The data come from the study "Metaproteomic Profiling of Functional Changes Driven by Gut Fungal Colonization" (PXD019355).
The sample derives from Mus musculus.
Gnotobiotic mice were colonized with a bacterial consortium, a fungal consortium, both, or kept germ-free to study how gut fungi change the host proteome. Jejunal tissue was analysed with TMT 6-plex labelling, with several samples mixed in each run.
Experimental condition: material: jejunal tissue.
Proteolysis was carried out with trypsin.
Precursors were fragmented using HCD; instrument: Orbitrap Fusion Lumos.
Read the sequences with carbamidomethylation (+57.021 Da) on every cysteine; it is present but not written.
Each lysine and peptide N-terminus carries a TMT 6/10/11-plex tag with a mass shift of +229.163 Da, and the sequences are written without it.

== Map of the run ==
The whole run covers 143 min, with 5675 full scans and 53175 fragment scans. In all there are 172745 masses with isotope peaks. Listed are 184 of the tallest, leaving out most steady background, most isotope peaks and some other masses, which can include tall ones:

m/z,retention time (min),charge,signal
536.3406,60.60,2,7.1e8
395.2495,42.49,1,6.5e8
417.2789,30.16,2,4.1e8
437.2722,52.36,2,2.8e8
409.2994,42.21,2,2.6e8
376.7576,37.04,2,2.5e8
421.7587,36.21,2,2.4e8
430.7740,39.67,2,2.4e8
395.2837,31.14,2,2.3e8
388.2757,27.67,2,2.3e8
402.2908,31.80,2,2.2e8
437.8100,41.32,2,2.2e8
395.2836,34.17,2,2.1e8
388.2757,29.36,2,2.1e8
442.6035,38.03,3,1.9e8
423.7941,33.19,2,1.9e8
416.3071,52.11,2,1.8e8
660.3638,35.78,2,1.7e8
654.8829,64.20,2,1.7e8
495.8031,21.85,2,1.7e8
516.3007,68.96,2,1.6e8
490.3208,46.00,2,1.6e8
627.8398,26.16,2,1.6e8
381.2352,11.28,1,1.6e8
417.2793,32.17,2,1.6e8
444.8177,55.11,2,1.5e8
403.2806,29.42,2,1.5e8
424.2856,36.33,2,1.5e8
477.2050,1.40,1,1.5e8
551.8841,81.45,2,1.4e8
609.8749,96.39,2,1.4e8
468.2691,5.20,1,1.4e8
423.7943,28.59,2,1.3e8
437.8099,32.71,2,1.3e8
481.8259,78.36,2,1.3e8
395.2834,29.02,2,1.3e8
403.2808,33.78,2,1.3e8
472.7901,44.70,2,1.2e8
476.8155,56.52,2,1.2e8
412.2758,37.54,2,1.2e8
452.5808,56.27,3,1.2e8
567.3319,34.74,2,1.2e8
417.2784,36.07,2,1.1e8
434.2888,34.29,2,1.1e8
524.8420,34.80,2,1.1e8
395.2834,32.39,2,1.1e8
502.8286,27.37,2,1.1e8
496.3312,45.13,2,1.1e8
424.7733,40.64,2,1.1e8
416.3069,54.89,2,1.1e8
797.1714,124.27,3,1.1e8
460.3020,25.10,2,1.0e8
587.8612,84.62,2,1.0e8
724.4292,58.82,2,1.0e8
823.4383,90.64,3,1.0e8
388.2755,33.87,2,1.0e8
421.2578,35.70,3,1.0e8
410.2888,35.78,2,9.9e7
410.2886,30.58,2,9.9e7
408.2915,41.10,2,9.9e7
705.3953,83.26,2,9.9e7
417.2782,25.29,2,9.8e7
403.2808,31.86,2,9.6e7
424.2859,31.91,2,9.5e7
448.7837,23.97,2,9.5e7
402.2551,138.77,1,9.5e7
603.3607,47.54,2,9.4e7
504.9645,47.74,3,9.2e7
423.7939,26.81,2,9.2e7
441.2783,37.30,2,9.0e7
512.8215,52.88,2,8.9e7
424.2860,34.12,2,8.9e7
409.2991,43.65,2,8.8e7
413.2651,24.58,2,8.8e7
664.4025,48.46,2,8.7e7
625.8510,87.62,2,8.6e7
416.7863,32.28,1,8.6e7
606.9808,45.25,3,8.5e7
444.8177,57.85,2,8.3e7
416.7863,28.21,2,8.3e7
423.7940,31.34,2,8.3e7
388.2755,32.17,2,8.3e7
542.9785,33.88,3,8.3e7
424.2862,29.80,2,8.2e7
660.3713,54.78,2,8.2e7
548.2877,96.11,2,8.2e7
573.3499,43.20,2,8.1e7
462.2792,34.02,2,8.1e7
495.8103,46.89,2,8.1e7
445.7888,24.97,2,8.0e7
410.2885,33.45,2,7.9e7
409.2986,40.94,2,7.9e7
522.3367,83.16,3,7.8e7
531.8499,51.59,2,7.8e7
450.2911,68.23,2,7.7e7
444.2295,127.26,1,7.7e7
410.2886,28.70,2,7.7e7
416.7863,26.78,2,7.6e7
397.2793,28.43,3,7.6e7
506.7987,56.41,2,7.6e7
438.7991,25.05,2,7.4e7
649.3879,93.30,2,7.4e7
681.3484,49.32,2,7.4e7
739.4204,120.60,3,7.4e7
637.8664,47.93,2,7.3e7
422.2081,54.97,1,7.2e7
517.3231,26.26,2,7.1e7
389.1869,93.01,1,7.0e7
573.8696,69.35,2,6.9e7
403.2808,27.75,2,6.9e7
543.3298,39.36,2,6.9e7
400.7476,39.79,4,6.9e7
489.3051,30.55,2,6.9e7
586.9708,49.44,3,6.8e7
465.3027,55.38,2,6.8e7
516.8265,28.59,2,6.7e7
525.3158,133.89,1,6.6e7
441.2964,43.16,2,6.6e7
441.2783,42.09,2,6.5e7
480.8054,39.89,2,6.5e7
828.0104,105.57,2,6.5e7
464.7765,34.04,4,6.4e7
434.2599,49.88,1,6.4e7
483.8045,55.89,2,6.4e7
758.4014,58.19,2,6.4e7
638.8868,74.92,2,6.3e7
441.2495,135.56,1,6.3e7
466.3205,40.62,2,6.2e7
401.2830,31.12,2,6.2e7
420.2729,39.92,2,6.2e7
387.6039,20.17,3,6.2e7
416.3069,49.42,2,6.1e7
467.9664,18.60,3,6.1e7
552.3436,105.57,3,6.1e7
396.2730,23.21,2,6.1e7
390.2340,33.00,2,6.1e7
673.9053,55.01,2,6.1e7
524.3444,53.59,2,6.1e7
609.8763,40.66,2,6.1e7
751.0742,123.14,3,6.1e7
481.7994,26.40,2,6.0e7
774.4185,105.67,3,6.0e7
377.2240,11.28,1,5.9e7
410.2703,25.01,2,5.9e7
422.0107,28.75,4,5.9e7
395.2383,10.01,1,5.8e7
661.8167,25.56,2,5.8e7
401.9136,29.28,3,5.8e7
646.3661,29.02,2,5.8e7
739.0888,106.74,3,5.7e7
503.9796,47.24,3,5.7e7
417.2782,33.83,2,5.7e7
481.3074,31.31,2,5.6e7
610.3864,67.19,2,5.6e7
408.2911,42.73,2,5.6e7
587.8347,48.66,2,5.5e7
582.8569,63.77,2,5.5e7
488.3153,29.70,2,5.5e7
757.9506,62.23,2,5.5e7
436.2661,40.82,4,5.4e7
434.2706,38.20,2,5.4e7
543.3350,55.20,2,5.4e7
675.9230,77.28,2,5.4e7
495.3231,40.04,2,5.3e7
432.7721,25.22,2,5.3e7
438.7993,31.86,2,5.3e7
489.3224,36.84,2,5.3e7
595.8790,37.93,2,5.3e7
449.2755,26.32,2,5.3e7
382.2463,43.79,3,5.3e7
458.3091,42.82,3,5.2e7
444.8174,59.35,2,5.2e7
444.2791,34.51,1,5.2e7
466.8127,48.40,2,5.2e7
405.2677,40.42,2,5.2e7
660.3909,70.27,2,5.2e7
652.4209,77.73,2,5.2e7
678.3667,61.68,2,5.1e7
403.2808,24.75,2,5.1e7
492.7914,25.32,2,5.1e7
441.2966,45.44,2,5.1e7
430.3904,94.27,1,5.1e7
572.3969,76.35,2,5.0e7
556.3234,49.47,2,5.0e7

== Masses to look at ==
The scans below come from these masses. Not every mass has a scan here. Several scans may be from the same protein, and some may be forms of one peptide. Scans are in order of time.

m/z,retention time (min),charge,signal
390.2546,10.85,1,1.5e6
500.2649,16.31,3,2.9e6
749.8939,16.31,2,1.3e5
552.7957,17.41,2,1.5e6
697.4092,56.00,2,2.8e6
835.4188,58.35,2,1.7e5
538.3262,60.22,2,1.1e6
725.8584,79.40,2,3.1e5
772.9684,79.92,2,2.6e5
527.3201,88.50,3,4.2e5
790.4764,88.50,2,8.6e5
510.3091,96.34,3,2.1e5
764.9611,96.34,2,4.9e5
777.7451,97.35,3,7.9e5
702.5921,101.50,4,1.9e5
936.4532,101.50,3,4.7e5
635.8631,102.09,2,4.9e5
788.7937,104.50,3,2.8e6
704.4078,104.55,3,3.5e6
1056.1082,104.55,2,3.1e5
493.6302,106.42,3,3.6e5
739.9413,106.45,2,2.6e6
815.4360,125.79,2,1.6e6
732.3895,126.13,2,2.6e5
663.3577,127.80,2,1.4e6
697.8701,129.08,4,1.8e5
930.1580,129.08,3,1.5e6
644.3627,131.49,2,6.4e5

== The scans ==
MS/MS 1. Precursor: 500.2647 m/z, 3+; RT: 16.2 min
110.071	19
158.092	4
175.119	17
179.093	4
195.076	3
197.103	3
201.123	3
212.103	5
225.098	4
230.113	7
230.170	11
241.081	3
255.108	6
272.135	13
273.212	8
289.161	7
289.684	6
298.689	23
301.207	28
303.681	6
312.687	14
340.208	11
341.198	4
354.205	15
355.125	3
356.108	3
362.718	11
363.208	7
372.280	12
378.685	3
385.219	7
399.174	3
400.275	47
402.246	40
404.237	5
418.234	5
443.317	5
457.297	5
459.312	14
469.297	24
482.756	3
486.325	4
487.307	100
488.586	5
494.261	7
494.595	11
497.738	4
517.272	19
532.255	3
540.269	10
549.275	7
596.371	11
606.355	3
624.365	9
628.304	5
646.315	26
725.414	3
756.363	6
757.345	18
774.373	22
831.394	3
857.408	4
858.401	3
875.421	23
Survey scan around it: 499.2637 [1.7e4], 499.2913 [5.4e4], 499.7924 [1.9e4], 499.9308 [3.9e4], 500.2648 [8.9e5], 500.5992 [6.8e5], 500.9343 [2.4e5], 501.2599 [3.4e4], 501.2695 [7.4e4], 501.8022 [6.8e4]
Best hit: AVSHTQEDLNR
Match probability: 99%
Protein: UDP-glucuronosyltransferase 1A7 (Ugt1a7, Q6ZQM8)
Assignments: immonium H (110.071); y1-NH3 (158.092); y1 (175.119); int. SH-CO (197.103); int. TQ-H2O (212.103); int. SH (225.098); int. TQ (230.113); intact tag (230.170); y2-NH3 (272.135); a1 (273.212); y2 (289.161); b1 (301.207); b4-H2O++ (303.681); b4++ (312.687); b5-H2O++ (354.205); b5++ (363.208); a2 (372.280); y6-H2O++ (378.685); y3-NH3 (385.219); b2 (400.275); y3 (402.246); b6-H2O++ (418.234); a3 (459.312); b3-H2O (469.297); b7-H2O++ (482.756); b3 (487.307); p-H2O+++ (494.261); p-H2O+++ 13C (494.595); y8-H2O++ (497.738); y4 (517.272); b8-H2O++ (540.269); b8++ (549.275); a4 (596.371); b4-H2O (606.355); b4 (624.365); y5-H2O (628.304); y5 (646.315); b5 (725.414); y6-H2O (756.363); y6-NH3 (757.345); y6 (774.373); y7-H2O (857.408); y7-NH3 (858.401); y7 (875.421)

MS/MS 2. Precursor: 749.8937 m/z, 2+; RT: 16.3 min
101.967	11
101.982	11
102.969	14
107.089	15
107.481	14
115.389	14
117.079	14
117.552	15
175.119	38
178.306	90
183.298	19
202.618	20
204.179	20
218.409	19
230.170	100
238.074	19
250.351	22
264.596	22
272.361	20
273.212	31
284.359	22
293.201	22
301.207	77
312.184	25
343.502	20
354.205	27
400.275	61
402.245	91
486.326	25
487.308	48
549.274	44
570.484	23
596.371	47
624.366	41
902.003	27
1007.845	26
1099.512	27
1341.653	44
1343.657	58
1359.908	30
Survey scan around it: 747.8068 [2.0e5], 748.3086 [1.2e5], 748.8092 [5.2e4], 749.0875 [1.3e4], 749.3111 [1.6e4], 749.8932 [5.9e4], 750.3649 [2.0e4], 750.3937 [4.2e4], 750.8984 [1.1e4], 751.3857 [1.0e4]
Same neutral mass as scan 1, at another charge and at about the same time. Recurring here: scan 1's b1, b2, b3, b4, b8++, y1 and y3.
Best hit: AVSHTQEDLNR
Match probability: 99%
Protein: UDP-glucuronosyltransferase 1A7 (Ugt1a7, Q6ZQM8)
Assignments: y1 (175.119); intact tag (230.170); a1 (273.212); b1 (301.207); b5-H2O++ (354.205); b2 (400.275); y3 (402.245); b3 (487.308); b8++ (549.274); a4 (596.371); b4 (624.366); y9 (1099.512)

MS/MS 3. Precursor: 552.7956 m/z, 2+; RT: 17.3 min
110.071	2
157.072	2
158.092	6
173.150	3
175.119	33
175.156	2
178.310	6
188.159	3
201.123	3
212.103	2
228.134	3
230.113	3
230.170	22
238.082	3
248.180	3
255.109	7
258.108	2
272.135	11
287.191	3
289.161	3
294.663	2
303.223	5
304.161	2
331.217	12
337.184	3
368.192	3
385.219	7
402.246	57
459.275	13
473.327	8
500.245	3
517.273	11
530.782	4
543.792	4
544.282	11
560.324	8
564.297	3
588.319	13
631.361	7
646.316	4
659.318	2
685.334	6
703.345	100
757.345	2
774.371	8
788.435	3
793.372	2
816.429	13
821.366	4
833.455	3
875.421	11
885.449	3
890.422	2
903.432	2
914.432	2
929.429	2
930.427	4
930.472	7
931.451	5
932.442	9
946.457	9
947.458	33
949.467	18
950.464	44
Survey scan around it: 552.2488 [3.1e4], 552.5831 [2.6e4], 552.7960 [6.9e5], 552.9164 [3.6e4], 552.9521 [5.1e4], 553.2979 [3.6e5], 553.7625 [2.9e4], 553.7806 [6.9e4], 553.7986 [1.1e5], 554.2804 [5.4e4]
Relative to scan 1, this peptide measures about 394.20 Da lighter. The peaks in common include that scan's y1, y2, y3, y4, y5 and y6. Moved by the same mass: scan 1's b5 to 331.217 (b1 here).
Best hit: TQEDLNR
Match probability: 99%
Protein: UDP-glucuronosyltransferase 1A7 (Ugt1a7, Q6ZQM8)
Assignments: y1-NH3 (158.092); y1 (175.119); int. LN (228.134); int. QE-CO (230.113); intact tag (230.170); int. QE (258.108); y2-NH3 (272.135); y2 (289.161); a1 (303.223); b1 (331.217); y3-NH3 (385.219); y3 (402.246); b2 (459.275); y4-NH3 (500.245); y4 (517.273); p-H2O++ (543.792); p-NH3++ (544.282); a3 (560.324); b3 (588.319); y5 (646.316); b4-H2O (685.334); b4 (703.345); y6-NH3 (757.345); y6 (774.371); a5 (788.435); b5 (816.429); b6 (930.472)

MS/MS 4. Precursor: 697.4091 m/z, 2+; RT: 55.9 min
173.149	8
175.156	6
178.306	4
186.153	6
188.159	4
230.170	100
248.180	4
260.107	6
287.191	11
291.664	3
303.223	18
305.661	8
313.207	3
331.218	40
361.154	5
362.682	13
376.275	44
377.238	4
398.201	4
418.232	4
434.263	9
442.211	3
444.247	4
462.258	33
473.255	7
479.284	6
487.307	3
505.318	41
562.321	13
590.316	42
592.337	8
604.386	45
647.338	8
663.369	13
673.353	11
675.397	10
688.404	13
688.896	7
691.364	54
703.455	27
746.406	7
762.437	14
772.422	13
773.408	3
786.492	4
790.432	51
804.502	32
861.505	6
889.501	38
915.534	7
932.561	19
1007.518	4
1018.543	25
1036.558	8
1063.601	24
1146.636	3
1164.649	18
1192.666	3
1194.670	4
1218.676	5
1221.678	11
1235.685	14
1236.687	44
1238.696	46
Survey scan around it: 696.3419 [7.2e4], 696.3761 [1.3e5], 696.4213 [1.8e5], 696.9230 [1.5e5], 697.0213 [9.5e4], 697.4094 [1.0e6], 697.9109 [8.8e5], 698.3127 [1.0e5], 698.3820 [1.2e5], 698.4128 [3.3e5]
Best hit: TMQTVVEK
Match probability: 99%
Protein: UDP-glucuronosyltransferase 1A7 (Ugt1a7, Q6ZQM8)
Assignments: intact tag (230.170); int. MQ (260.107); a1 (303.223); b1 (331.218); int. MQT (361.154); y1 (376.275); a2 (434.263); b2-H2O (444.247); b2 (462.258); y2-H2O (487.307); y2 (505.318); a3 (562.321); b3 (590.316); y3 (604.386); a4 (663.369); b4-H2O (673.353); p-H2O++ (688.404); p-NH3++ (688.896); b4 (691.364); y4 (703.455); a5 (762.437); b5-H2O (772.422); b5-NH3 (773.408); y5-H2O (786.492); b5 (790.432); y5 (804.502); a6 (861.505); b6 (889.501); y6-NH3 (915.534); y6 (932.561); b7 (1018.543); y7 (1063.601)

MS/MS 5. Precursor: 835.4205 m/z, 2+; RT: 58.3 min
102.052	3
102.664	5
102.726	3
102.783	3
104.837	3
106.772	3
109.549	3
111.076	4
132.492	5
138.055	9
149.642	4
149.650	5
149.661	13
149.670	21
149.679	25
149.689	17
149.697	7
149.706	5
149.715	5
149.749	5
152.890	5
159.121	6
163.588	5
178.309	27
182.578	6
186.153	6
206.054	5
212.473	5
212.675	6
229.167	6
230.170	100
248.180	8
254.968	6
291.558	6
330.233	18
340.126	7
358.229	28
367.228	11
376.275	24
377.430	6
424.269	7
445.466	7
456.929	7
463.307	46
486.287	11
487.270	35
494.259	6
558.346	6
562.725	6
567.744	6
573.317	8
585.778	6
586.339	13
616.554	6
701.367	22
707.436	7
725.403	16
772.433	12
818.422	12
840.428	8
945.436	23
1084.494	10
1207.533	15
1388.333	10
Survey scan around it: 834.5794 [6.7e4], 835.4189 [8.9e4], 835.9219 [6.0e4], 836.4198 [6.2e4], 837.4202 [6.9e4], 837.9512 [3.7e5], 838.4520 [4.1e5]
Best hit: QEVDEDFDSK
Match probability: 99%
Protein: EF-hand domain-containing protein D2 (Efhd2, Q9D8Y0)
Assignments: intact tag (230.170); a1 (330.233); b1 (358.229); y1 (376.275); y2 (463.307); b2 (487.270); a3 (558.346); b3 (586.339); b4 (701.367); y4 (725.403); y5 (840.428); b6 (945.436); y7 (1084.494); b8 (1207.533)

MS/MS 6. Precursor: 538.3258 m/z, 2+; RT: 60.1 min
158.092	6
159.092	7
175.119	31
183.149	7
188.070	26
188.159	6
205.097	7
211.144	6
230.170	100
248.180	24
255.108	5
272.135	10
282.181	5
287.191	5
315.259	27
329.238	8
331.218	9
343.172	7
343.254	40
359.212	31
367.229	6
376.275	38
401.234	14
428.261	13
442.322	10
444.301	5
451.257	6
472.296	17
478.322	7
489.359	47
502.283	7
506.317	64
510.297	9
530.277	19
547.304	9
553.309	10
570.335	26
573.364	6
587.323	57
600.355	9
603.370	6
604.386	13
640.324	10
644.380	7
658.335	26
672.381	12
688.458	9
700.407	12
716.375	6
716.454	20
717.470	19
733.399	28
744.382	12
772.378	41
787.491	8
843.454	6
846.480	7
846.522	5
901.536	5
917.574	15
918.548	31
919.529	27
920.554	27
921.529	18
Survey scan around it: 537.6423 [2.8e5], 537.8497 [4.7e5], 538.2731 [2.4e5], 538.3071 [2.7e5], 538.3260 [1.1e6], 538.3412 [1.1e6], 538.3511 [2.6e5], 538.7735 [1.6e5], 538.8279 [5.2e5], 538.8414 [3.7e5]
Best hit: LYPIANR
Match probability: 99%
Protein: Cytochrome P450 3A11 (Cyp3a11, Q64459)
Assignments: y1-NH3 (158.092); y1 (175.119); intact tag (230.170); y2-NH3 (272.135); int. PIA (282.181); a1 (315.259); y3-NH3 (343.172); b1 (343.254); a2 (478.322); b2 (506.317); y5-NH3 (553.309); y5 (570.335); b3 (603.370); a4 (688.458); y6-NH3 (716.375); b4 (716.454); y6 (733.399); b5 (787.491); b6 (901.536)

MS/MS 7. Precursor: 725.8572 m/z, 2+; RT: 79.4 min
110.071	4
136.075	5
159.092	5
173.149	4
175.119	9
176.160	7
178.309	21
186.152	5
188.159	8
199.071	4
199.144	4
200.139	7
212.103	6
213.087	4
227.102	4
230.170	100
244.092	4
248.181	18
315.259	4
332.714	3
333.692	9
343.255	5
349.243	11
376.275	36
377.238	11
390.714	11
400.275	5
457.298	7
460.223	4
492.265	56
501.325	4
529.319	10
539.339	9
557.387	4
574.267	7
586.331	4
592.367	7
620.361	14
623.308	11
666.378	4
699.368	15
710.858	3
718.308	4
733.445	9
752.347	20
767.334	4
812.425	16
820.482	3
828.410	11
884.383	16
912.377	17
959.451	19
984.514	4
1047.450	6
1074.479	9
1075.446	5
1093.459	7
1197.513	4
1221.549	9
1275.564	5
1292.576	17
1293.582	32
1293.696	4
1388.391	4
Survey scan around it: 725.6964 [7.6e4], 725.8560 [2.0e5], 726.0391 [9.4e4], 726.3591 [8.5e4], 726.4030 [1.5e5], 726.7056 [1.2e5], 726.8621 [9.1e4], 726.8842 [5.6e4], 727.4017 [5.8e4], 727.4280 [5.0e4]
Best hit: FDMECYK
Match probability: 99%
Protein: Cytochrome P450 3A11 (Cyp3a11, Q64459)
Assignments: immonium Y (136.075); intact tag (230.170); a1 (349.243); y1 (376.275); b1 (377.238); b2 (492.265); y2 (539.339); b3 (623.308); y3 (699.368); b4 (752.347); y4 (828.410); a5 (884.383); b5 (912.377); y5 (959.451); a6 (1047.450); y6 (1074.479); b6 (1075.446)

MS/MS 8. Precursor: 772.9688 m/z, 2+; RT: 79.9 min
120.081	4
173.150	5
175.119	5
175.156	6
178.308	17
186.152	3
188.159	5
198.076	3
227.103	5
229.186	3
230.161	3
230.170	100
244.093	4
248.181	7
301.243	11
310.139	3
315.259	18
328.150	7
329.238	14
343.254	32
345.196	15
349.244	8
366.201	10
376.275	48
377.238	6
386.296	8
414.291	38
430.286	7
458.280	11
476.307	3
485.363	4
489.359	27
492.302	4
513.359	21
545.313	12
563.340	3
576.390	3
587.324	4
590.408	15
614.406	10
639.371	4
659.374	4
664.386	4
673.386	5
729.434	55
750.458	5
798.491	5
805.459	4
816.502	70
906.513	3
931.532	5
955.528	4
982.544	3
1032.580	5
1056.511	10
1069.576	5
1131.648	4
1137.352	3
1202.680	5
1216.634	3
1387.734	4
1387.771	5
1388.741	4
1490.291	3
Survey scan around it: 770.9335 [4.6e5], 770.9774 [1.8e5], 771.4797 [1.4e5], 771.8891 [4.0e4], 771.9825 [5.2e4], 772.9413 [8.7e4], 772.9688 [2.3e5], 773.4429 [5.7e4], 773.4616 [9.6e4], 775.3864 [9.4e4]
Best hit: LAVTDPETIK
Match probability: 99%
Protein: Cytochrome P450 3A11 (Cyp3a11, Q64459)
Assignments: int. PE (227.103); intact tag (230.170); int. PET-H2O (310.139); a1 (315.259); int. PET (328.150); b1 (343.254); y1 (376.275); a2 (386.296); b2 (414.291); a3 (485.363); y2 (489.359); b3 (513.359); y3 (590.408); b4 (614.406); b5 (729.434); y5-H2O (798.491); y5 (816.502); y6 (931.532); b7 (955.528); y7 (1032.580); y8 (1131.648); y9 (1202.680)

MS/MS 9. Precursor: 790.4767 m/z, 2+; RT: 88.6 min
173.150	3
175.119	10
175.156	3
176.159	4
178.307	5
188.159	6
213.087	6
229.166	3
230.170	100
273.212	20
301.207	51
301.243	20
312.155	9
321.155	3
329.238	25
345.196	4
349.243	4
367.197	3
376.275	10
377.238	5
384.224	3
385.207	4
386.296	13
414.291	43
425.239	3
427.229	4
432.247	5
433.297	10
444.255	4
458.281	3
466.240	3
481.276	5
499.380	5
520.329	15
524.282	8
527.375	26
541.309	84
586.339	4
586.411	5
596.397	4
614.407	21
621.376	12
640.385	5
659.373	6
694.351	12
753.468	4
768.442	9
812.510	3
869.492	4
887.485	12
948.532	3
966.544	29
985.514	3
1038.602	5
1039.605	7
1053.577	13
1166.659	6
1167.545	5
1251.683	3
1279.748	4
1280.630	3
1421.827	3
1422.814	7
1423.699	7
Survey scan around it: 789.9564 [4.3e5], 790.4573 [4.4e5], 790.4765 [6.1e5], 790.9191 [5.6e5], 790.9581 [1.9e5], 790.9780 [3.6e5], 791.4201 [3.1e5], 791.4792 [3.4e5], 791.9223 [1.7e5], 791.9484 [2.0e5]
Best hit: ALLSPTFTSGK
Match probability: 99%
Protein: Cytochrome P450 3A11 (Cyp3a11, Q64459) (or a close relative)
Assignments: intact tag (230.170); a1 (273.212); b1 (301.207); y1 (376.275); a2 (386.296); b2 (414.291); y2 (433.297); a3 (499.380); y3 (520.329); b3 (527.375); a4 (586.411); b4-H2O (596.397); b4 (614.407); y4 (621.376); y5 (768.442); b6 (812.510); y6 (869.492); y7-H2O (948.532); y7 (966.544); y8 (1053.577); y9 (1166.659); y10 (1279.748)
Probably mixed in: AIMNLDVEQYR, 2+, precursor 790.92. Ions: y1 (175.119); y3 (466.240); b4 (659.373); y5 (694.351); b6 (887.485); y9 (1167.545); y10 (1280.630)

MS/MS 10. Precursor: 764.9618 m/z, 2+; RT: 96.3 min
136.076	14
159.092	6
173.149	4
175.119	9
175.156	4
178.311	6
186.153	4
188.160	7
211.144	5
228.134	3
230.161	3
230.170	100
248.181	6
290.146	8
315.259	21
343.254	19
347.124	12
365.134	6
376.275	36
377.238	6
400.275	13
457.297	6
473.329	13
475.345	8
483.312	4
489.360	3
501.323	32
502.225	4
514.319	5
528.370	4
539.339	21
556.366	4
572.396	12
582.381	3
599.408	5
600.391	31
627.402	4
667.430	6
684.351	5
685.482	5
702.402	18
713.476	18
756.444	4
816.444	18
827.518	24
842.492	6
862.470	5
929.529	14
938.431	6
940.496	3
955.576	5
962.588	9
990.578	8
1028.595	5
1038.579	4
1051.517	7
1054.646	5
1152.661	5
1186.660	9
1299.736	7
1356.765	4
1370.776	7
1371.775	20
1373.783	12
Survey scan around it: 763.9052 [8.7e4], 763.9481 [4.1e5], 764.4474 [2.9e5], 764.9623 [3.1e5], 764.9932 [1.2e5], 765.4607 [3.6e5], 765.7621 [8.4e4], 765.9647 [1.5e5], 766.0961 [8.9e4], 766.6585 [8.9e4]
Best hit: LGTVLNYYK
Match probability: 99%
Protein: Cytochrome P450 3A11 (Cyp3a11, Q64459) (or a close relative)
Assignments: immonium Y (136.076); int. LN (228.134); intact tag (230.170); a1 (315.259); b1 (343.254); y1 (376.275); b2 (400.275); a3 (473.329); b3-H2O (483.312); b3 (501.323); y2 (539.339); a4 (572.396); b4-H2O (582.381); b4 (600.391); a5 (685.482); y3 (702.402); b5 (713.476); p-NH3++ (756.444); y4 (816.444); b6 (827.518); y5 (929.529); a7 (962.588); b7 (990.578); y6 (1028.595); y8 (1186.660)

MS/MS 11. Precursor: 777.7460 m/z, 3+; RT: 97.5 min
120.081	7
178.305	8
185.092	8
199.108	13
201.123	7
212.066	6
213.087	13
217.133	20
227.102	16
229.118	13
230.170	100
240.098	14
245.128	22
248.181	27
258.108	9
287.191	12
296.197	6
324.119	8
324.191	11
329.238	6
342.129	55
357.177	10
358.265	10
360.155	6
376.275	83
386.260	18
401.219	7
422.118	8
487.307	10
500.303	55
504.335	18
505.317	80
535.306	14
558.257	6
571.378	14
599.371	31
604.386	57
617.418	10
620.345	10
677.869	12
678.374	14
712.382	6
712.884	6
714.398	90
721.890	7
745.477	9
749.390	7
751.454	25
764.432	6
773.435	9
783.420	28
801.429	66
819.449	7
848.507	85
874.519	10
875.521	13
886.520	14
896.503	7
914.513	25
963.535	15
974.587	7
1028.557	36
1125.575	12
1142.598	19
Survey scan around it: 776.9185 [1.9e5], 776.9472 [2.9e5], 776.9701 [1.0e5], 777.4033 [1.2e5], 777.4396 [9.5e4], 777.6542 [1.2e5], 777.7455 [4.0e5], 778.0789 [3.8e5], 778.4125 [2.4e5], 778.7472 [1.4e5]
Best hit: GVNVDSLNNPEDPFVEK
Match probability: 99%
Protein: Cytochrome P450 3A11 (Cyp3a11, Q64459) (or a close relative)
Assignments: immonium F (120.081); int. DP-CO (185.092); int. PE-CO (199.108); int. SL (201.123); int. DP (213.087); int. PF-CO (217.133); int. PE (227.102); int. VE (229.118); intact tag (230.170); int. PF (245.128); b1 (287.191); int. PED-H2O (324.119); int. PED (342.129); a2 (358.265); int. DPF (360.155); y1 (376.275); b2 (386.260); y2-H2O (487.307); b3 (500.303); y2 (505.317); a4 (571.378); b4 (599.371); y3 (604.386); b5 (714.398); y4 (751.454); a6 (773.435); b6-H2O (783.420); b6 (801.429); y5 (848.507); a7 (886.520); b7-H2O (896.503); b7 (914.513); y6 (963.535); b8 (1028.557); b9-NH3 (1125.575); b9 (1142.598)

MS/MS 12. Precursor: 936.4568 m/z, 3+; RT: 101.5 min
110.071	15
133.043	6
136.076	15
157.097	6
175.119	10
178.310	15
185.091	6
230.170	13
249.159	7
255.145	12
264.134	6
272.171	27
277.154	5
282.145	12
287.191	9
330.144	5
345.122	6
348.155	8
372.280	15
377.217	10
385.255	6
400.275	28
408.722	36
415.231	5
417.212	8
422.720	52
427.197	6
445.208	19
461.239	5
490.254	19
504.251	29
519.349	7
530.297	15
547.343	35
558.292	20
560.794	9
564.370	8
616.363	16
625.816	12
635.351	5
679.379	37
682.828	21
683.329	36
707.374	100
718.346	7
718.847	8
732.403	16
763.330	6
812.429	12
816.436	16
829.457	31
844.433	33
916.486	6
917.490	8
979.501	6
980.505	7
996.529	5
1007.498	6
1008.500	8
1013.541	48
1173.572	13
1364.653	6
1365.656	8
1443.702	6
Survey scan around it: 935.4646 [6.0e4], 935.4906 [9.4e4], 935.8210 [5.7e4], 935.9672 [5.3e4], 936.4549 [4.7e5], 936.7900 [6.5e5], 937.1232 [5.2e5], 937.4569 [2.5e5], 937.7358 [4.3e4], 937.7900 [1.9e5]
Best hit: GIFCHYLEDAAQCPSPPSYIPR
Match probability: 99%
Protein: UDP-glucuronosyltransferase 1A7 (Ugt1a7, Q6ZQM8)
Assignments: immonium H (110.071); immonium C(cam) (133.043); immonium Y (136.076); int. PS-CO (157.097); y1 (175.119); int. PS (185.091); intact tag (230.170); int. YL-CO (249.159); y2-NH3 (255.145); int. PSP-H2O (264.134); y2 (272.171); int. YL (277.154); int. PSP (282.145); b1 (287.191); int. PSY-H2O (330.144); int. CPS (345.122); int. PSY (348.155); a2 (372.280); y3 (385.255); b2 (400.275); y7++ (415.231); b5++ (422.720); int. PPSY (445.208); int. PSYI (461.239); b6++ (504.251); a3 (519.349); b3 (547.343); int. PPSYI (558.292); b7++ (560.794); y5 (635.351); a4 (679.379); b9++ (682.828); b4 (707.374); b10++ (718.346); b10++ 13C (718.847); y6 (732.403); y7-NH3 (812.429); a5 (816.436); y7 (829.457); b5 (844.433); y8 (916.486); a6 (979.501); b6 (1007.498); y9 (1013.541); y10 (1173.572); b9 (1364.653); b9 13C (1365.656); y13 (1443.702)

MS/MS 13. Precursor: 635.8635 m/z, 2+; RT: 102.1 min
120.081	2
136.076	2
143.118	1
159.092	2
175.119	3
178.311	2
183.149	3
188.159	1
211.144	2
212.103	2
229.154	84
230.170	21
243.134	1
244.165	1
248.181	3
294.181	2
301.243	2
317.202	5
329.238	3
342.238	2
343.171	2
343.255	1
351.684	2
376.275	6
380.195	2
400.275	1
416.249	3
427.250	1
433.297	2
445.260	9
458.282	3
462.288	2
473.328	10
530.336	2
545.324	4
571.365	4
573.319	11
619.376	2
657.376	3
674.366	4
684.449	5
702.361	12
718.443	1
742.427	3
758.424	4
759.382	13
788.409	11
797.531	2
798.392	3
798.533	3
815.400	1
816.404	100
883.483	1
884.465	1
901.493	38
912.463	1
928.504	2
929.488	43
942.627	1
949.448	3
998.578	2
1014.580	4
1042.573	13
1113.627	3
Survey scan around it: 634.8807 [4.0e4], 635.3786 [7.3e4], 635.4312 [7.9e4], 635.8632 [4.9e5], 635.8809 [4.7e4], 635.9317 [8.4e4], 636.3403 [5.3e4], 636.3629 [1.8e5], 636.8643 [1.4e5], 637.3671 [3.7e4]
Best hit: SQQEGGILPL
Match probability: 99%
Protein: UDP-glucuronosyltransferase 1A7 (Ugt1a7, Q6ZQM8)
Assignments: y2-H2O (211.144); y2 (229.154); intact tag (230.170); b1 (317.202); y3 (342.238); b2-H2O (427.250); b2 (445.260); a3 (545.324); b3 (573.319); a4 (674.366); b4 (702.361); b5 (759.382); a6 (788.409); b6-H2O (798.392); b6 (816.404); a7 (901.493); b7-NH3 (912.463); b7 (929.488); a8 (1014.580); b8 (1042.573)

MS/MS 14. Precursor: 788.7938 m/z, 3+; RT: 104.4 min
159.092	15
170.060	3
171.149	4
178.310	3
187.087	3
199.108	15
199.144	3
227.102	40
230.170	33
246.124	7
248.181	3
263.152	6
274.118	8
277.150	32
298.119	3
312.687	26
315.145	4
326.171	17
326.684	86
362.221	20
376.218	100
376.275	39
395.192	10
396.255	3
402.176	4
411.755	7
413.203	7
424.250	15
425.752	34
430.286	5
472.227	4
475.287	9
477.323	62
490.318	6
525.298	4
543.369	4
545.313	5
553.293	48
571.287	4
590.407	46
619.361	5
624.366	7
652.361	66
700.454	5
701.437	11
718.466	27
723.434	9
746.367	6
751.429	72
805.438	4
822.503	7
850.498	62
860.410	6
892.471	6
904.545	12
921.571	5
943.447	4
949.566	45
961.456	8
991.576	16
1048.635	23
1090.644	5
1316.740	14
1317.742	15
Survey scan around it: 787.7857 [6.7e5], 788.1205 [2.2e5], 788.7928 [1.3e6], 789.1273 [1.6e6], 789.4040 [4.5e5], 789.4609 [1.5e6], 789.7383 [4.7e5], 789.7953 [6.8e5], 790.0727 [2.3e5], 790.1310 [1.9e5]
Best hit: GHEVVVVVPEVSWQLTK
Match probability: 99%
Protein: UDP-glucuronosyltransferase 1A7 (Ugt1a7, Q6ZQM8)
Assignments: immonium W (159.092); int. VV-CO (171.149); int. PE-CO (199.108); int. VV (199.144); int. PE (227.102); intact tag (230.170); int. SW-CO (246.124); int. SW (274.118); b3++ (277.150); int. WQ (315.145); int. VPE (326.171); b4++ (326.684); b5++ (376.218); y1 (376.275); a2 (396.255); int. SWQ (402.176); int. PEVS (413.203); b2 (424.250); b6++ (425.752); b7++ (475.287); y2 (477.323); a3 (525.298); b3 (553.293); y3 (590.407); a4 (624.366); b4 (652.361); y4-H2O (700.454); y4-NH3 (701.437); y4 (718.466); a5 (723.434); b5 (751.429); a6 (822.503); b6 (850.498); y5 (904.545); a7 (921.571); b7 (949.566); y6 (991.576); b8 (1048.635); y7 (1090.644); y9 (1316.740); y9 13C (1317.742)

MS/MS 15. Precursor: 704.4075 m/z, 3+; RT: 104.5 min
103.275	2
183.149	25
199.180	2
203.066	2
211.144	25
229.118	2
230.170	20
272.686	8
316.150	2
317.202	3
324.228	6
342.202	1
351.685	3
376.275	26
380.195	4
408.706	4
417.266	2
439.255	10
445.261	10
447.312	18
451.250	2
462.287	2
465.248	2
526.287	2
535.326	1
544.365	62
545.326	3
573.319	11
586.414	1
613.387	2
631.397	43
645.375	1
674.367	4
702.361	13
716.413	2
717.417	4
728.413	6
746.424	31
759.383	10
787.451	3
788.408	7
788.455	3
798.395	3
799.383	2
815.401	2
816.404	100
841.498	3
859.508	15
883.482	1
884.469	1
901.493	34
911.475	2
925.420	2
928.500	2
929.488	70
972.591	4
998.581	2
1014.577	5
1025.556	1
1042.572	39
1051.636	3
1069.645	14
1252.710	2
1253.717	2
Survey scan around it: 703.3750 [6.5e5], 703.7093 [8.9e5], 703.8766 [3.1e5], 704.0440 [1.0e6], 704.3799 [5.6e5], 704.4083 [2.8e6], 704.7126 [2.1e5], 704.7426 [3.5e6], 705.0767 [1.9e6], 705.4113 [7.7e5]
Compared with scan 13, this peptide measures about 840.49 Da heavier. Recurring here: that scan's b1, b2, b3, b4, b5, b6, b7 and b8. Moved by the same mass: scan 13's y2 to 1069.645 (y8 here).
Best hit: SQQEGGILPLLDSPAK
Match probability: 99%
Protein: UDP-glucuronosyltransferase 1A7 (Ugt1a7, Q6ZQM8)
Assignments: int. LP-CO (183.149); int. DS (203.066); int. LP (211.144); int. LD (229.118); intact tag (230.170); y3++ (272.686); int. LDS (316.150); b1 (317.202); int. ILP (324.228); int. LLD (342.202); y1 (376.275); a2 (417.266); int. PLLD (439.255); b2 (445.261); y2 (447.312); int. PLLDS (526.287); y8++ (535.326); y3 (544.365); a3 (545.326); b3 (573.319); y4-H2O (613.387); y4 (631.397); a4 (674.367); b4 (702.361); y5-H2O (728.413); y5 (746.424); b5 (759.383); a6 (788.408); b6-H2O (798.395); b6-NH3 (799.383); b6 (816.404); y6-H2O (841.498); y6 (859.508); a7 (901.493); b7-H2O (911.475); b7 (929.488); y7 (972.591); a8 (1014.577); b8 (1042.572); y8-H2O (1051.636); y8 (1069.645); b10 (1252.710); b10 13C (1253.717)

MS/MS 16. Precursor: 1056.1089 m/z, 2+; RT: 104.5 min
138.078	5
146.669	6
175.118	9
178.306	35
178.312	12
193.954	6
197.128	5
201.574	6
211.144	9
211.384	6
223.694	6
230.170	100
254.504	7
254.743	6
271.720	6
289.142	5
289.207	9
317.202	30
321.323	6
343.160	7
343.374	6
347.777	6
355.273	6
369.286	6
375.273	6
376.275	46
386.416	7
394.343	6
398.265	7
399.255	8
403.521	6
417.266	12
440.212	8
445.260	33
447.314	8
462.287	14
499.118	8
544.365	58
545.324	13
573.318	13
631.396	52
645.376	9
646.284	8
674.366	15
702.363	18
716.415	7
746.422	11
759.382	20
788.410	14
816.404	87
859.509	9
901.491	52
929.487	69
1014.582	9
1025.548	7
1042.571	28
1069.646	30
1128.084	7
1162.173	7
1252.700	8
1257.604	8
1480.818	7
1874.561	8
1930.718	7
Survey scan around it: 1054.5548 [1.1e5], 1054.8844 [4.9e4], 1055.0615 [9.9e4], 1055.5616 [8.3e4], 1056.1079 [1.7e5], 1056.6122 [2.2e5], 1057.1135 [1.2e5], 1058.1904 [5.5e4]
Same neutral mass as scan 15, in a different charge state and at about the same time. Recurring here: that scan's b10, y1, y2, y3, y4, y5, y6 and y8.
Best hit: SQQEGGILPLLDSPAK
Match probability: 99%
Protein: UDP-glucuronosyltransferase 1A7 (Ugt1a7, Q6ZQM8)
Assignments: int. LP (211.144); intact tag (230.170); a1 (289.207); b1 (317.202); y1 (376.275); a2 (417.266); b2 (445.260); y2 (447.314); y3 (544.365); a3 (545.324); b3 (573.318); y4 (631.396); a4 (674.366); b4 (702.363); y5 (746.422); b5 (759.382); a6 (788.410); b6 (816.404); y6 (859.509); a7 (901.491); b7 (929.487); a8 (1014.582); b8-NH3 (1025.548); b8 (1042.571); y8 (1069.646); b10 (1252.700); b12 (1480.818)

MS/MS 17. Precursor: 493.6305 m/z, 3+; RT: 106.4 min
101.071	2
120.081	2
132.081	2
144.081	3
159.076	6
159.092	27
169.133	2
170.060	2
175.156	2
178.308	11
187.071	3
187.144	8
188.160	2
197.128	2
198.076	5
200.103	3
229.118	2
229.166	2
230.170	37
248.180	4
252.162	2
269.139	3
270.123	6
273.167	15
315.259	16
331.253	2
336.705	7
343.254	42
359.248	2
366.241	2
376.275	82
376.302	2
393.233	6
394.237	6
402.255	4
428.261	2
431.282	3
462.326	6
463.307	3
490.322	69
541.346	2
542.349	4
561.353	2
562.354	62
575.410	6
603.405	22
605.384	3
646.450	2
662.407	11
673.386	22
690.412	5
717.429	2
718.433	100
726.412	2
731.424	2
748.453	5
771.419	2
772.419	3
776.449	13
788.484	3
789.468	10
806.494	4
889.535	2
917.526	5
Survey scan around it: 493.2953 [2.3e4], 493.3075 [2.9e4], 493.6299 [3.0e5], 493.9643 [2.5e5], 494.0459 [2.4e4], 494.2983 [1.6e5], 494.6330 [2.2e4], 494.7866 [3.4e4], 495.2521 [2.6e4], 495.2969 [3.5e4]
Best hit: IFIDAQWK
Match probability: 99%
Protein: UDP-glucuronosyltransferase 1A7 (Ugt1a7, Q6ZQM8)
Assignments: immonium Q (101.071); immonium F (120.081); int. DA-CO (159.076); immonium W (159.092); int. DA (187.071); int. AQ (200.103); int. ID (229.118); intact tag (230.170); y2-NH3++ (273.167); a1 (315.259); b1 (343.254); y1-NH3 (359.248); y1 (376.275); a2 (462.326); b2 (490.322); y2 (562.354); a3 (575.410); b3 (603.405); y3-NH3 (673.386); y3 (690.412); b4 (718.433); b5 (789.468); a6 (889.535); b6 (917.526)

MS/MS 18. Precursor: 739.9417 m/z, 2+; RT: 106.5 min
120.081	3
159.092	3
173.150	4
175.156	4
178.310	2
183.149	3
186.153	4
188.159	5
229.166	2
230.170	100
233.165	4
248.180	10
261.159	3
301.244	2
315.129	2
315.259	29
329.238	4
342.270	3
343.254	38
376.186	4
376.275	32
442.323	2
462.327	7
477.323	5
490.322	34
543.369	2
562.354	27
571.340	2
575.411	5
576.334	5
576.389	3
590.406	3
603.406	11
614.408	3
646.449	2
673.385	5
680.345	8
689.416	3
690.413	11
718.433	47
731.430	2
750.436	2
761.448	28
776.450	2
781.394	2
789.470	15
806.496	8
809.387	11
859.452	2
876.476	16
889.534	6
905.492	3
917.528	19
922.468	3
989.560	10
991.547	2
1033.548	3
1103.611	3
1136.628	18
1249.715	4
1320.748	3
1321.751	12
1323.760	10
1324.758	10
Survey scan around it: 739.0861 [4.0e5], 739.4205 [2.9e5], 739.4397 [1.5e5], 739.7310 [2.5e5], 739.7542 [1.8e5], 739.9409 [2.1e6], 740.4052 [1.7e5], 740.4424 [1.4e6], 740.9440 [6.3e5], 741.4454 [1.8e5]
Same neutral mass as scan 17, in a different charge state and at about the same time. Recurring here: scan 17's b2, b3, b4, b5, b6, y1, y2 and y3.
Best hit: IFIDAQWK
Match probability: 99%
Protein: UDP-glucuronosyltransferase 1A7 (Ugt1a7, Q6ZQM8)
Assignments: immonium F (120.081); immonium W (159.092); intact tag (230.170); int. FI-CO (233.165); int. FI (261.159); int. DAQ (315.129); a1 (315.259); b1 (343.254); int. FID (376.186); y1 (376.275); a2 (462.327); b2 (490.322); y2 (562.354); a3 (575.411); b3 (603.406); y3-NH3 (673.385); y3 (690.413); b4 (718.433); p-NH3++ (731.430); y4 (761.448); b5 (789.470); y5-NH3 (859.452); y5 (876.476); a6 (889.534); b6 (917.528); y6 (989.560); b7 (1103.611); y7 (1136.628)
Probably mixed in: AAFGLSEAGFNTACLTK, 3+, precursor 739.40. Ions: y2 (477.323); b4 (576.334); y3 (590.406); b5 (689.416); y4 (750.436); b6 (776.450); b7 (905.492); b9 (1033.548)

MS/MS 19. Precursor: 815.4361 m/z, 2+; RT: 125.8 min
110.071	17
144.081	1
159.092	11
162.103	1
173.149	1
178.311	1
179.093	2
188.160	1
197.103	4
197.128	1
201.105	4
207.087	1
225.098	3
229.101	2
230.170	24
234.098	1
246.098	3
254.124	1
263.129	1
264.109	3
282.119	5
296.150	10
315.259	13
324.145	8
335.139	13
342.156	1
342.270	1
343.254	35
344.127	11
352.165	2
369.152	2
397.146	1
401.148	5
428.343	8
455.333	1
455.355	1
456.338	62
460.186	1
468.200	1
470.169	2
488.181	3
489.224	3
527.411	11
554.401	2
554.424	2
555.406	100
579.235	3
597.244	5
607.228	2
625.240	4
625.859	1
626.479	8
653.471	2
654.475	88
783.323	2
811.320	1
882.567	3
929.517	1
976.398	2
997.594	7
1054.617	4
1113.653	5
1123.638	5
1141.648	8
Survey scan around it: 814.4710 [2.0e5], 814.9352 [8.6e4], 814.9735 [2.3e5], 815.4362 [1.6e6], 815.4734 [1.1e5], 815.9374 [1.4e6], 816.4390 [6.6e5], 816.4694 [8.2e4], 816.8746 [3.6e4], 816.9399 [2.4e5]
Best hit: LLVVPMDGSHWF
Match probability: 99%
Protein: UDP-glucuronosyltransferase 1A7 (Ugt1a7, Q6ZQM8) (or a close relative)
Assignments: immonium H (110.071); immonium W (159.092); int. SH-CO (197.103); int. VP (197.128); int. PM-CO (201.105); int. SH-H2O (207.087); int. SH (225.098); int. PM (229.101); intact tag (230.170); int. GSH-H2O (264.109); int. GSH (282.119); int. HW-CO (296.150); a1 (315.259); int. HW (324.145); b1 (343.254); int. PMD (344.127); y2 (352.165); int. DGSH (397.146); int. PMDG (401.148); a2 (428.343); b2 (456.338); int. GSHW (468.200); int. PMDGS (488.181); y3 (489.224); a3 (527.411); b3 (555.406); int. PMDGSH (625.240); a4 (626.479); b4 (654.475); b6 (882.567); y8 (976.398); b7 (997.594); b8 (1054.617); a9 (1113.653); b9-H2O (1123.638); b9 (1141.648)

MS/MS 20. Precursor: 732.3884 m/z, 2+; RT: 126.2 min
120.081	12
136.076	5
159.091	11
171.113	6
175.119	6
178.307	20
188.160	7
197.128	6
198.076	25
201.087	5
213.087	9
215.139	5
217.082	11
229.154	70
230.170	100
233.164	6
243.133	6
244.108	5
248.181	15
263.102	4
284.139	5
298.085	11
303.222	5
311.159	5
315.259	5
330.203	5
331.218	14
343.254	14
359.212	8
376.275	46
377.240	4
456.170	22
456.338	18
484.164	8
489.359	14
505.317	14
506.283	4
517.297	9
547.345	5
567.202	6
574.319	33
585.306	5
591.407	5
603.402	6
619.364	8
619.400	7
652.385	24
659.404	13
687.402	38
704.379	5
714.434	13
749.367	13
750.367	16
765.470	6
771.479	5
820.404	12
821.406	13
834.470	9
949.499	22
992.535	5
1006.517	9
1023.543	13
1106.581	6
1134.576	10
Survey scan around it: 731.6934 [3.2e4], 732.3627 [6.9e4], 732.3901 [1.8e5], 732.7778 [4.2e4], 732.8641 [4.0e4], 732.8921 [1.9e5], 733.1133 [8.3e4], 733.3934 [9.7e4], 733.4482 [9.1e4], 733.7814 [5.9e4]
Best hit: TWGLFDGQTPL
Match probability: 99%
Protein: Cytochrome P450 3A11 (Cyp3a11, Q64459)
Assignments: immonium F (120.081); immonium W (159.091); y2 (229.154); intact tag (230.170); a1 (303.222); y3 (330.203); b1 (331.218); b2 (517.297); b3 (574.319); a4 (659.404); b4 (687.402); b5 (834.470); b6 (949.499); b7 (1006.517); a8 (1106.581); b8 (1134.576)

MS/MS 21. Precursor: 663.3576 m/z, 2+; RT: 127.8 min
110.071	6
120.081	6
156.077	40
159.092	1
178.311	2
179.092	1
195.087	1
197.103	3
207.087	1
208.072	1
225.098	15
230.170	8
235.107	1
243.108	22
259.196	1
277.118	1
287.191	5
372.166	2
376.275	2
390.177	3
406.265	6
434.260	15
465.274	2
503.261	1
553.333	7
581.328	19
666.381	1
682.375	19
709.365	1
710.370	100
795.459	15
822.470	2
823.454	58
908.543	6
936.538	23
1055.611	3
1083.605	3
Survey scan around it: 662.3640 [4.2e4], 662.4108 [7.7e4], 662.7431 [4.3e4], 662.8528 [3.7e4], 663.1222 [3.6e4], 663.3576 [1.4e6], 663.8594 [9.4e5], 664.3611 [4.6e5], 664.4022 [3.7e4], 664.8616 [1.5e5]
Best hit: GFFELLFSH
Match probability: 99%
Protein: UDP-glucuronosyltransferase 1A7 (Ugt1a7, Q6ZQM8)
Assignments: immonium H (110.071); immonium F (120.081); y1 (156.077); y2-H2O (225.098); intact tag (230.170); int. FS (235.107); y2 (243.108); a1 (259.196); int. FE (277.118); b1 (287.191); y3-H2O (372.166); y3 (390.177); a2 (406.265); b2 (434.260); y4 (503.261); a3 (553.333); b3 (581.328); a4 (682.375); b4 (710.370); a5 (795.459); b5 (823.454); a6 (908.543); b6 (936.538); a7 (1055.611); b7 (1083.605)

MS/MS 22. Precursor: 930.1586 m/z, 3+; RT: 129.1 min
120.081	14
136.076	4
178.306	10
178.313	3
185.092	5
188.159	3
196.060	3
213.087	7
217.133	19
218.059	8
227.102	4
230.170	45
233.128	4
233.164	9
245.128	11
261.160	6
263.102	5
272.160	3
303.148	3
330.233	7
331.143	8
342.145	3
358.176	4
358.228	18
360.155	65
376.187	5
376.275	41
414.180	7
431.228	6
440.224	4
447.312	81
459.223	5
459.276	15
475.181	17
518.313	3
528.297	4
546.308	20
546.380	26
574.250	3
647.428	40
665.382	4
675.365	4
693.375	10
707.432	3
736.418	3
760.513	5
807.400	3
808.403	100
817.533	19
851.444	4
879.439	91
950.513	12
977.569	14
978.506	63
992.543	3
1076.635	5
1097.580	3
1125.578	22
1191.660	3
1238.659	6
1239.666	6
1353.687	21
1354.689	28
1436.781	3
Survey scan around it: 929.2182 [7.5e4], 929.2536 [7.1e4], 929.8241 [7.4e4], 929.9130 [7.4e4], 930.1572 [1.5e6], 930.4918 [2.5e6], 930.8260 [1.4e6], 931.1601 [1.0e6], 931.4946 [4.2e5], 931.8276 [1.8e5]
Best hit: QTSFDAVFLDPFDVCGLTVAK
Match probability: 99%
Protein: UDP-glucuronosyltransferase 1A7 (Ugt1a7, Q6ZQM8)
Assignments: immonium F (120.081); int. DP-CO (185.092); int. DP (213.087); int. PF-CO (217.133); int. CG (218.059); intact tag (230.170); int. FL-CO (233.164); int. PF (245.128); int. FL (261.160); int. FD (263.102); int. GLT (272.160); a1 (330.233); int. CGL (331.143); b1 (358.228); int. DPF (360.155); int. FLD (376.187); y1 (376.275); y2 (447.312); int. PFDV (459.223); b2 (459.276); int. DPFD (475.181); a3 (518.313); b3-H2O (528.297); b3 (546.308); y3 (546.380); y4 (647.428); a4 (665.382); b4-H2O (675.365); b4 (693.375); y5 (760.513); b5 (808.403); y6 (817.533); a6 (851.444); b6 (879.439); a7 (950.513); y7 (977.569); b7 (978.506); y8 (1076.635); a8 (1097.580); b8 (1125.578); y9 (1191.660); b9 (1238.659); b9 13C (1239.666); b10 (1353.687); b10 13C (1354.689)

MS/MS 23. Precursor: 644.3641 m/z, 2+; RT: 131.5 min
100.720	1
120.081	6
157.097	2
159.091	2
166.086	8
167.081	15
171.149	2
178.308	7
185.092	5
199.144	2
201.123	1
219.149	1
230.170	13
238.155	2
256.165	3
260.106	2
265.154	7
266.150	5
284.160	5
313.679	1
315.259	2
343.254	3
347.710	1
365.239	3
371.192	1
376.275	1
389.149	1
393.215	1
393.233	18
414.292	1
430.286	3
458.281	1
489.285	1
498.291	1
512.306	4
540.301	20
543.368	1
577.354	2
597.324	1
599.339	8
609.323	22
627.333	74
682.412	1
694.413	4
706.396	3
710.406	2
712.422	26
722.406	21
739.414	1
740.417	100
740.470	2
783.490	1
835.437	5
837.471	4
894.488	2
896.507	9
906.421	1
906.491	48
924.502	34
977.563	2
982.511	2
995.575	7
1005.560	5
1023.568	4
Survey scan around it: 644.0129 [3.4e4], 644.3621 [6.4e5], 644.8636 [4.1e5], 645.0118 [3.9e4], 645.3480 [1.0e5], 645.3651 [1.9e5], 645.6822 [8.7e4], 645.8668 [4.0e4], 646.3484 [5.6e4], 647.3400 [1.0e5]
Best hit: YFSLPSVVF
Match probability: 99%
Protein: UDP-glucuronosyltransferase 1A7 (Ugt1a7, Q6ZQM8)
Assignments: immonium F (120.081); int. PS-CO (157.097); y1 (166.086); int. PS-H2O (167.081); int. VV-CO (171.149); int. PS (185.092); int. VV (199.144); int. SL (201.123); intact tag (230.170); y2 (265.154); int. PSV-H2O (266.150); int. PSV (284.160); a1 (365.239); b1 (393.233); a2 (512.306); b2 (540.301); a3 (599.339); b3-H2O (609.323); b3 (627.333); a4 (712.422); b4-H2O (722.406); b4 (740.417); b5 (837.471); a6 (896.507); b6-H2O (906.491); b6 (924.502); a7 (995.575); b7-H2O (1005.560); b7 (1023.568)

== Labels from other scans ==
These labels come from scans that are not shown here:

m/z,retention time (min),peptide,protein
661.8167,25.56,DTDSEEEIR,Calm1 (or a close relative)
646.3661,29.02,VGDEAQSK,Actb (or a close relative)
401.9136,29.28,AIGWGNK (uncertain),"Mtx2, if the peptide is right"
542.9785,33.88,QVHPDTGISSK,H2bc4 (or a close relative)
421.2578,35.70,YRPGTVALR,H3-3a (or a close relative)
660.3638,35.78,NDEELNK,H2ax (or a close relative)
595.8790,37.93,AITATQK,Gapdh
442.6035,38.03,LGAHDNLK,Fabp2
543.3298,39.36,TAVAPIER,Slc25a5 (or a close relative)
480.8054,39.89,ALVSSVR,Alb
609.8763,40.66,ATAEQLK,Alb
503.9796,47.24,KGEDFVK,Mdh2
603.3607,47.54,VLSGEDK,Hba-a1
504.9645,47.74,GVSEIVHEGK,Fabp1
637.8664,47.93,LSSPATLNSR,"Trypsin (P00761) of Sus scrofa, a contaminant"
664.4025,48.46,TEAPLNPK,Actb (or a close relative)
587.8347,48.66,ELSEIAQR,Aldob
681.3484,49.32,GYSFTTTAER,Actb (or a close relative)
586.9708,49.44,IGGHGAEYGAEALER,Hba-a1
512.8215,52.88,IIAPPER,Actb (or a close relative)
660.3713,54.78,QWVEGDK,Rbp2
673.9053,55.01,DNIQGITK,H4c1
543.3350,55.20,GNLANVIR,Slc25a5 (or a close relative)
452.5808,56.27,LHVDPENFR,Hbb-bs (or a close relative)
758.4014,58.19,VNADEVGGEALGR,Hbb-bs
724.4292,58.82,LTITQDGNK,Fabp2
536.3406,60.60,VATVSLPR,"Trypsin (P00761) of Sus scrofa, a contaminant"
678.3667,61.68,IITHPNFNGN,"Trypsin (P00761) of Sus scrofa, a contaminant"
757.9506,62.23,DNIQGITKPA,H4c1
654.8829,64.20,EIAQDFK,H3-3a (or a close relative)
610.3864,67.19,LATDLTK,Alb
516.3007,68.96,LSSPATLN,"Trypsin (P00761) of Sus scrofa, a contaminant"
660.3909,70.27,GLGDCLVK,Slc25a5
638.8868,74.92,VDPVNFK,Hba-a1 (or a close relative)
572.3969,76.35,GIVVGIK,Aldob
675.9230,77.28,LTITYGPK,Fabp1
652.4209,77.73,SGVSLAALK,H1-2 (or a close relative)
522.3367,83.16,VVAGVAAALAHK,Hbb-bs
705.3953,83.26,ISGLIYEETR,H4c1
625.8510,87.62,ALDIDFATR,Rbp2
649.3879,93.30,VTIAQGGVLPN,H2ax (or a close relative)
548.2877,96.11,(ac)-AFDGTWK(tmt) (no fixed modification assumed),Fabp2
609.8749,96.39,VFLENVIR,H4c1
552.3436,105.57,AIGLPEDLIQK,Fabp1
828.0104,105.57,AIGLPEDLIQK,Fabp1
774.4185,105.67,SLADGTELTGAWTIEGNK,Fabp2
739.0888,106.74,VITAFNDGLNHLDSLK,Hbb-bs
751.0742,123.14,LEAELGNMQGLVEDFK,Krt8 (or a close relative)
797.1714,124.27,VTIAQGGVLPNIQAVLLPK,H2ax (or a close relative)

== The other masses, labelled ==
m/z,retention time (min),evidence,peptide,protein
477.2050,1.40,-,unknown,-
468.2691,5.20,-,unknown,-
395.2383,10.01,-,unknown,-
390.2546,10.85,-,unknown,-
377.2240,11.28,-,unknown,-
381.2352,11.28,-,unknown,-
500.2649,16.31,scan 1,AVSHTQEDLNR,Ugt1a7
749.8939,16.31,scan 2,AVSHTQEDLNR,Ugt1a7
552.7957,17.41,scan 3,TQEDLNR,Ugt1a7
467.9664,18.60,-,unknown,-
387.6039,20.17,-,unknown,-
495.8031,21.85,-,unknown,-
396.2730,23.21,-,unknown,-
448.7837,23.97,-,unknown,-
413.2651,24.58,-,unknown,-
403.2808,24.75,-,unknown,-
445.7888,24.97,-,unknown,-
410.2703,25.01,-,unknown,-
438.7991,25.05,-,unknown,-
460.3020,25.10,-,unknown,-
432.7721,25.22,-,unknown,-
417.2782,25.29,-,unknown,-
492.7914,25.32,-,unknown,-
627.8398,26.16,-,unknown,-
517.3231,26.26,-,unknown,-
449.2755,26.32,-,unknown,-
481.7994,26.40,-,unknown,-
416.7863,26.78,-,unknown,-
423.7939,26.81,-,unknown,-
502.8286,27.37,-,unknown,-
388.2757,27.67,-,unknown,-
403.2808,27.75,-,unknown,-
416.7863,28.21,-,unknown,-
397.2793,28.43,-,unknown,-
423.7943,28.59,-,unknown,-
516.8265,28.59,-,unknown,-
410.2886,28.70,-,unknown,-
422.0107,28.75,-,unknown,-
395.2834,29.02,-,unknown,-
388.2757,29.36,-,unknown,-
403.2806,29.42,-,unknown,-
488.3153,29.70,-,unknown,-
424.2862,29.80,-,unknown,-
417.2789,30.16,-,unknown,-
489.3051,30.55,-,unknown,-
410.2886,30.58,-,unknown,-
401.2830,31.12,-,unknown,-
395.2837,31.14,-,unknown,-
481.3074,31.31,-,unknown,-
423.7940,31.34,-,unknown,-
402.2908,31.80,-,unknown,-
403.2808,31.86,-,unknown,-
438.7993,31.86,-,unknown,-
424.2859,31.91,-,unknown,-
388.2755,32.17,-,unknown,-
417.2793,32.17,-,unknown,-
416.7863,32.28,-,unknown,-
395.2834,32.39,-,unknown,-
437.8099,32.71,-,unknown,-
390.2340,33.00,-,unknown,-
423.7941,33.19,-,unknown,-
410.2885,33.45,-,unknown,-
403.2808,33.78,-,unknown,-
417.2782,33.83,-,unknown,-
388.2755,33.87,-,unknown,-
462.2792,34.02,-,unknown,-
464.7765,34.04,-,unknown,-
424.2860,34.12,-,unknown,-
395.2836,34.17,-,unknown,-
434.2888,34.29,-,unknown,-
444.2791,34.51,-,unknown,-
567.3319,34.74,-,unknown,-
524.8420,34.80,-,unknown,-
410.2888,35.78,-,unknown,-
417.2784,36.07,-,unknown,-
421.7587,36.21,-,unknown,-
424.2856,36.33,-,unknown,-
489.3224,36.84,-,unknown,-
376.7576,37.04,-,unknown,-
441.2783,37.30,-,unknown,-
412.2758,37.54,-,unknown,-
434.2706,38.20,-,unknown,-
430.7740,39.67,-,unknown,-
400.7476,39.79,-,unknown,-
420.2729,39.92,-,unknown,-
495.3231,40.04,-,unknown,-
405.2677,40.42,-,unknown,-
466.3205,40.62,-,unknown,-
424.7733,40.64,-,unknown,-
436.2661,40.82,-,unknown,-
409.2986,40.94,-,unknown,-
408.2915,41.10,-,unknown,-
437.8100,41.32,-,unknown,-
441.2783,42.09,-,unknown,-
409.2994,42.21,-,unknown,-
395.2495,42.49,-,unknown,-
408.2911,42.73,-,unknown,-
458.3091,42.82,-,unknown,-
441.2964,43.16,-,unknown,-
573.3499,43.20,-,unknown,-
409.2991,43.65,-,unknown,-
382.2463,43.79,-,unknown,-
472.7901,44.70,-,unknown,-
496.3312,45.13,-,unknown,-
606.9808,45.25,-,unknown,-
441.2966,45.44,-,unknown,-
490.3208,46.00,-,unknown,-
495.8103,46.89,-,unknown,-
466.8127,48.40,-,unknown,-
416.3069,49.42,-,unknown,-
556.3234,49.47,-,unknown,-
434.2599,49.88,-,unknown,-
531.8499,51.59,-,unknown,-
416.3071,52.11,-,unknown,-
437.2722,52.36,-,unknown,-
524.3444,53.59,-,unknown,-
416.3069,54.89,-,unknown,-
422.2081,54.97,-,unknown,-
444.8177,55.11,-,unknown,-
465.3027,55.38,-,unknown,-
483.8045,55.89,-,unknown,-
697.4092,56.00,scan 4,TMQTVVEK,Ugt1a7
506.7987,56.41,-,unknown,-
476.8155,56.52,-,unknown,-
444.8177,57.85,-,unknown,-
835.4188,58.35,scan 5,QEVDEDFDSK,Efhd2
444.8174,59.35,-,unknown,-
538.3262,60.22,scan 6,LYPIANR,Cyp3a11
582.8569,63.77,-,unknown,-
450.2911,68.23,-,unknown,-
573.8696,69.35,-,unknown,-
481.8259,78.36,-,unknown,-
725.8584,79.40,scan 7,FDMECYK,Cyp3a11
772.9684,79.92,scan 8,LAVTDPETIK,Cyp3a11
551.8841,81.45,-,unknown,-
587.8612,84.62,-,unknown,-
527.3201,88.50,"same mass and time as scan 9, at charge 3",ALLSPTFTSGK,Cyp3a11 (or a close relative)
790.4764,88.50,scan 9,ALLSPTFTSGK,Cyp3a11 (or a close relative)
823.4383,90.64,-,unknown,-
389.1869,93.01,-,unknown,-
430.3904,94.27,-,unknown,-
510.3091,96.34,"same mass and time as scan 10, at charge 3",LGTVLNYYK,Cyp3a11 (or a close relative)
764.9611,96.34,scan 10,LGTVLNYYK,Cyp3a11 (or a close relative)
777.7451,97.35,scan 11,GVNVDSLNNPEDPFVEK,Cyp3a11 (or a close relative)
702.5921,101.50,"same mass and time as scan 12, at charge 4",GIFCHYLEDAAQCPSPPSYIPR,Ugt1a7
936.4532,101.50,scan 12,GIFCHYLEDAAQCPSPPSYIPR,Ugt1a7
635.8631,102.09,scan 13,SQQEGGILPL,Ugt1a7
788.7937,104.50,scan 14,GHEVVVVVPEVSWQLTK,Ugt1a7
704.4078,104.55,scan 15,SQQEGGILPLLDSPAK,Ugt1a7
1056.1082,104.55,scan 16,SQQEGGILPLLDSPAK,Ugt1a7
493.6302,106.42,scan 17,IFIDAQWK,Ugt1a7
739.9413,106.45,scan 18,IFIDAQWK,Ugt1a7
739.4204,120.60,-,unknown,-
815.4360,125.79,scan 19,LLVVPMDGSHWF,Ugt1a7 (or a close relative)
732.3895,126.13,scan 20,TWGLFDGQTPL,Cyp3a11
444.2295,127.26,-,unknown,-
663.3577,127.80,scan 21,GFFELLFSH,Ugt1a7
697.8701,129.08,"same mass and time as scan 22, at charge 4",QTSFDAVFLDPFDVCGLTVAK,Ugt1a7
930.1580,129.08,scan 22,QTSFDAVFLDPFDVCGLTVAK,Ugt1a7
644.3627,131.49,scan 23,YFSLPSVVF,Ugt1a7
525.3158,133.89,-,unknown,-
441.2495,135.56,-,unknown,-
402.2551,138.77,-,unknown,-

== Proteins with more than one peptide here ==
- Scans 1, 2, 3, 4, 12, 13, 14, 15, 16, 17, 18, 19, 21, 22 and 23: 12 peptides of UDP-glucuronosyltransferase 1A7 (Ugt1a7, Q6ZQM8). These scans cover residues 28-47, 52-68, 78-88, 92-124, 140-169 and 172-193 of its 531 residues. 1 of the peptides could also come from a close relative.
- Scans 6, 7, 8, 9, 10, 11 and 20: 7 peptides of Cytochrome P450 3A11 (Cyp3a11, Q64459). These scans cover residues 47-55, 60-66, 71-91, 131-141, 190-206 and 367-373 of its 504 residues. 3 of the peptides could also come from a close relative.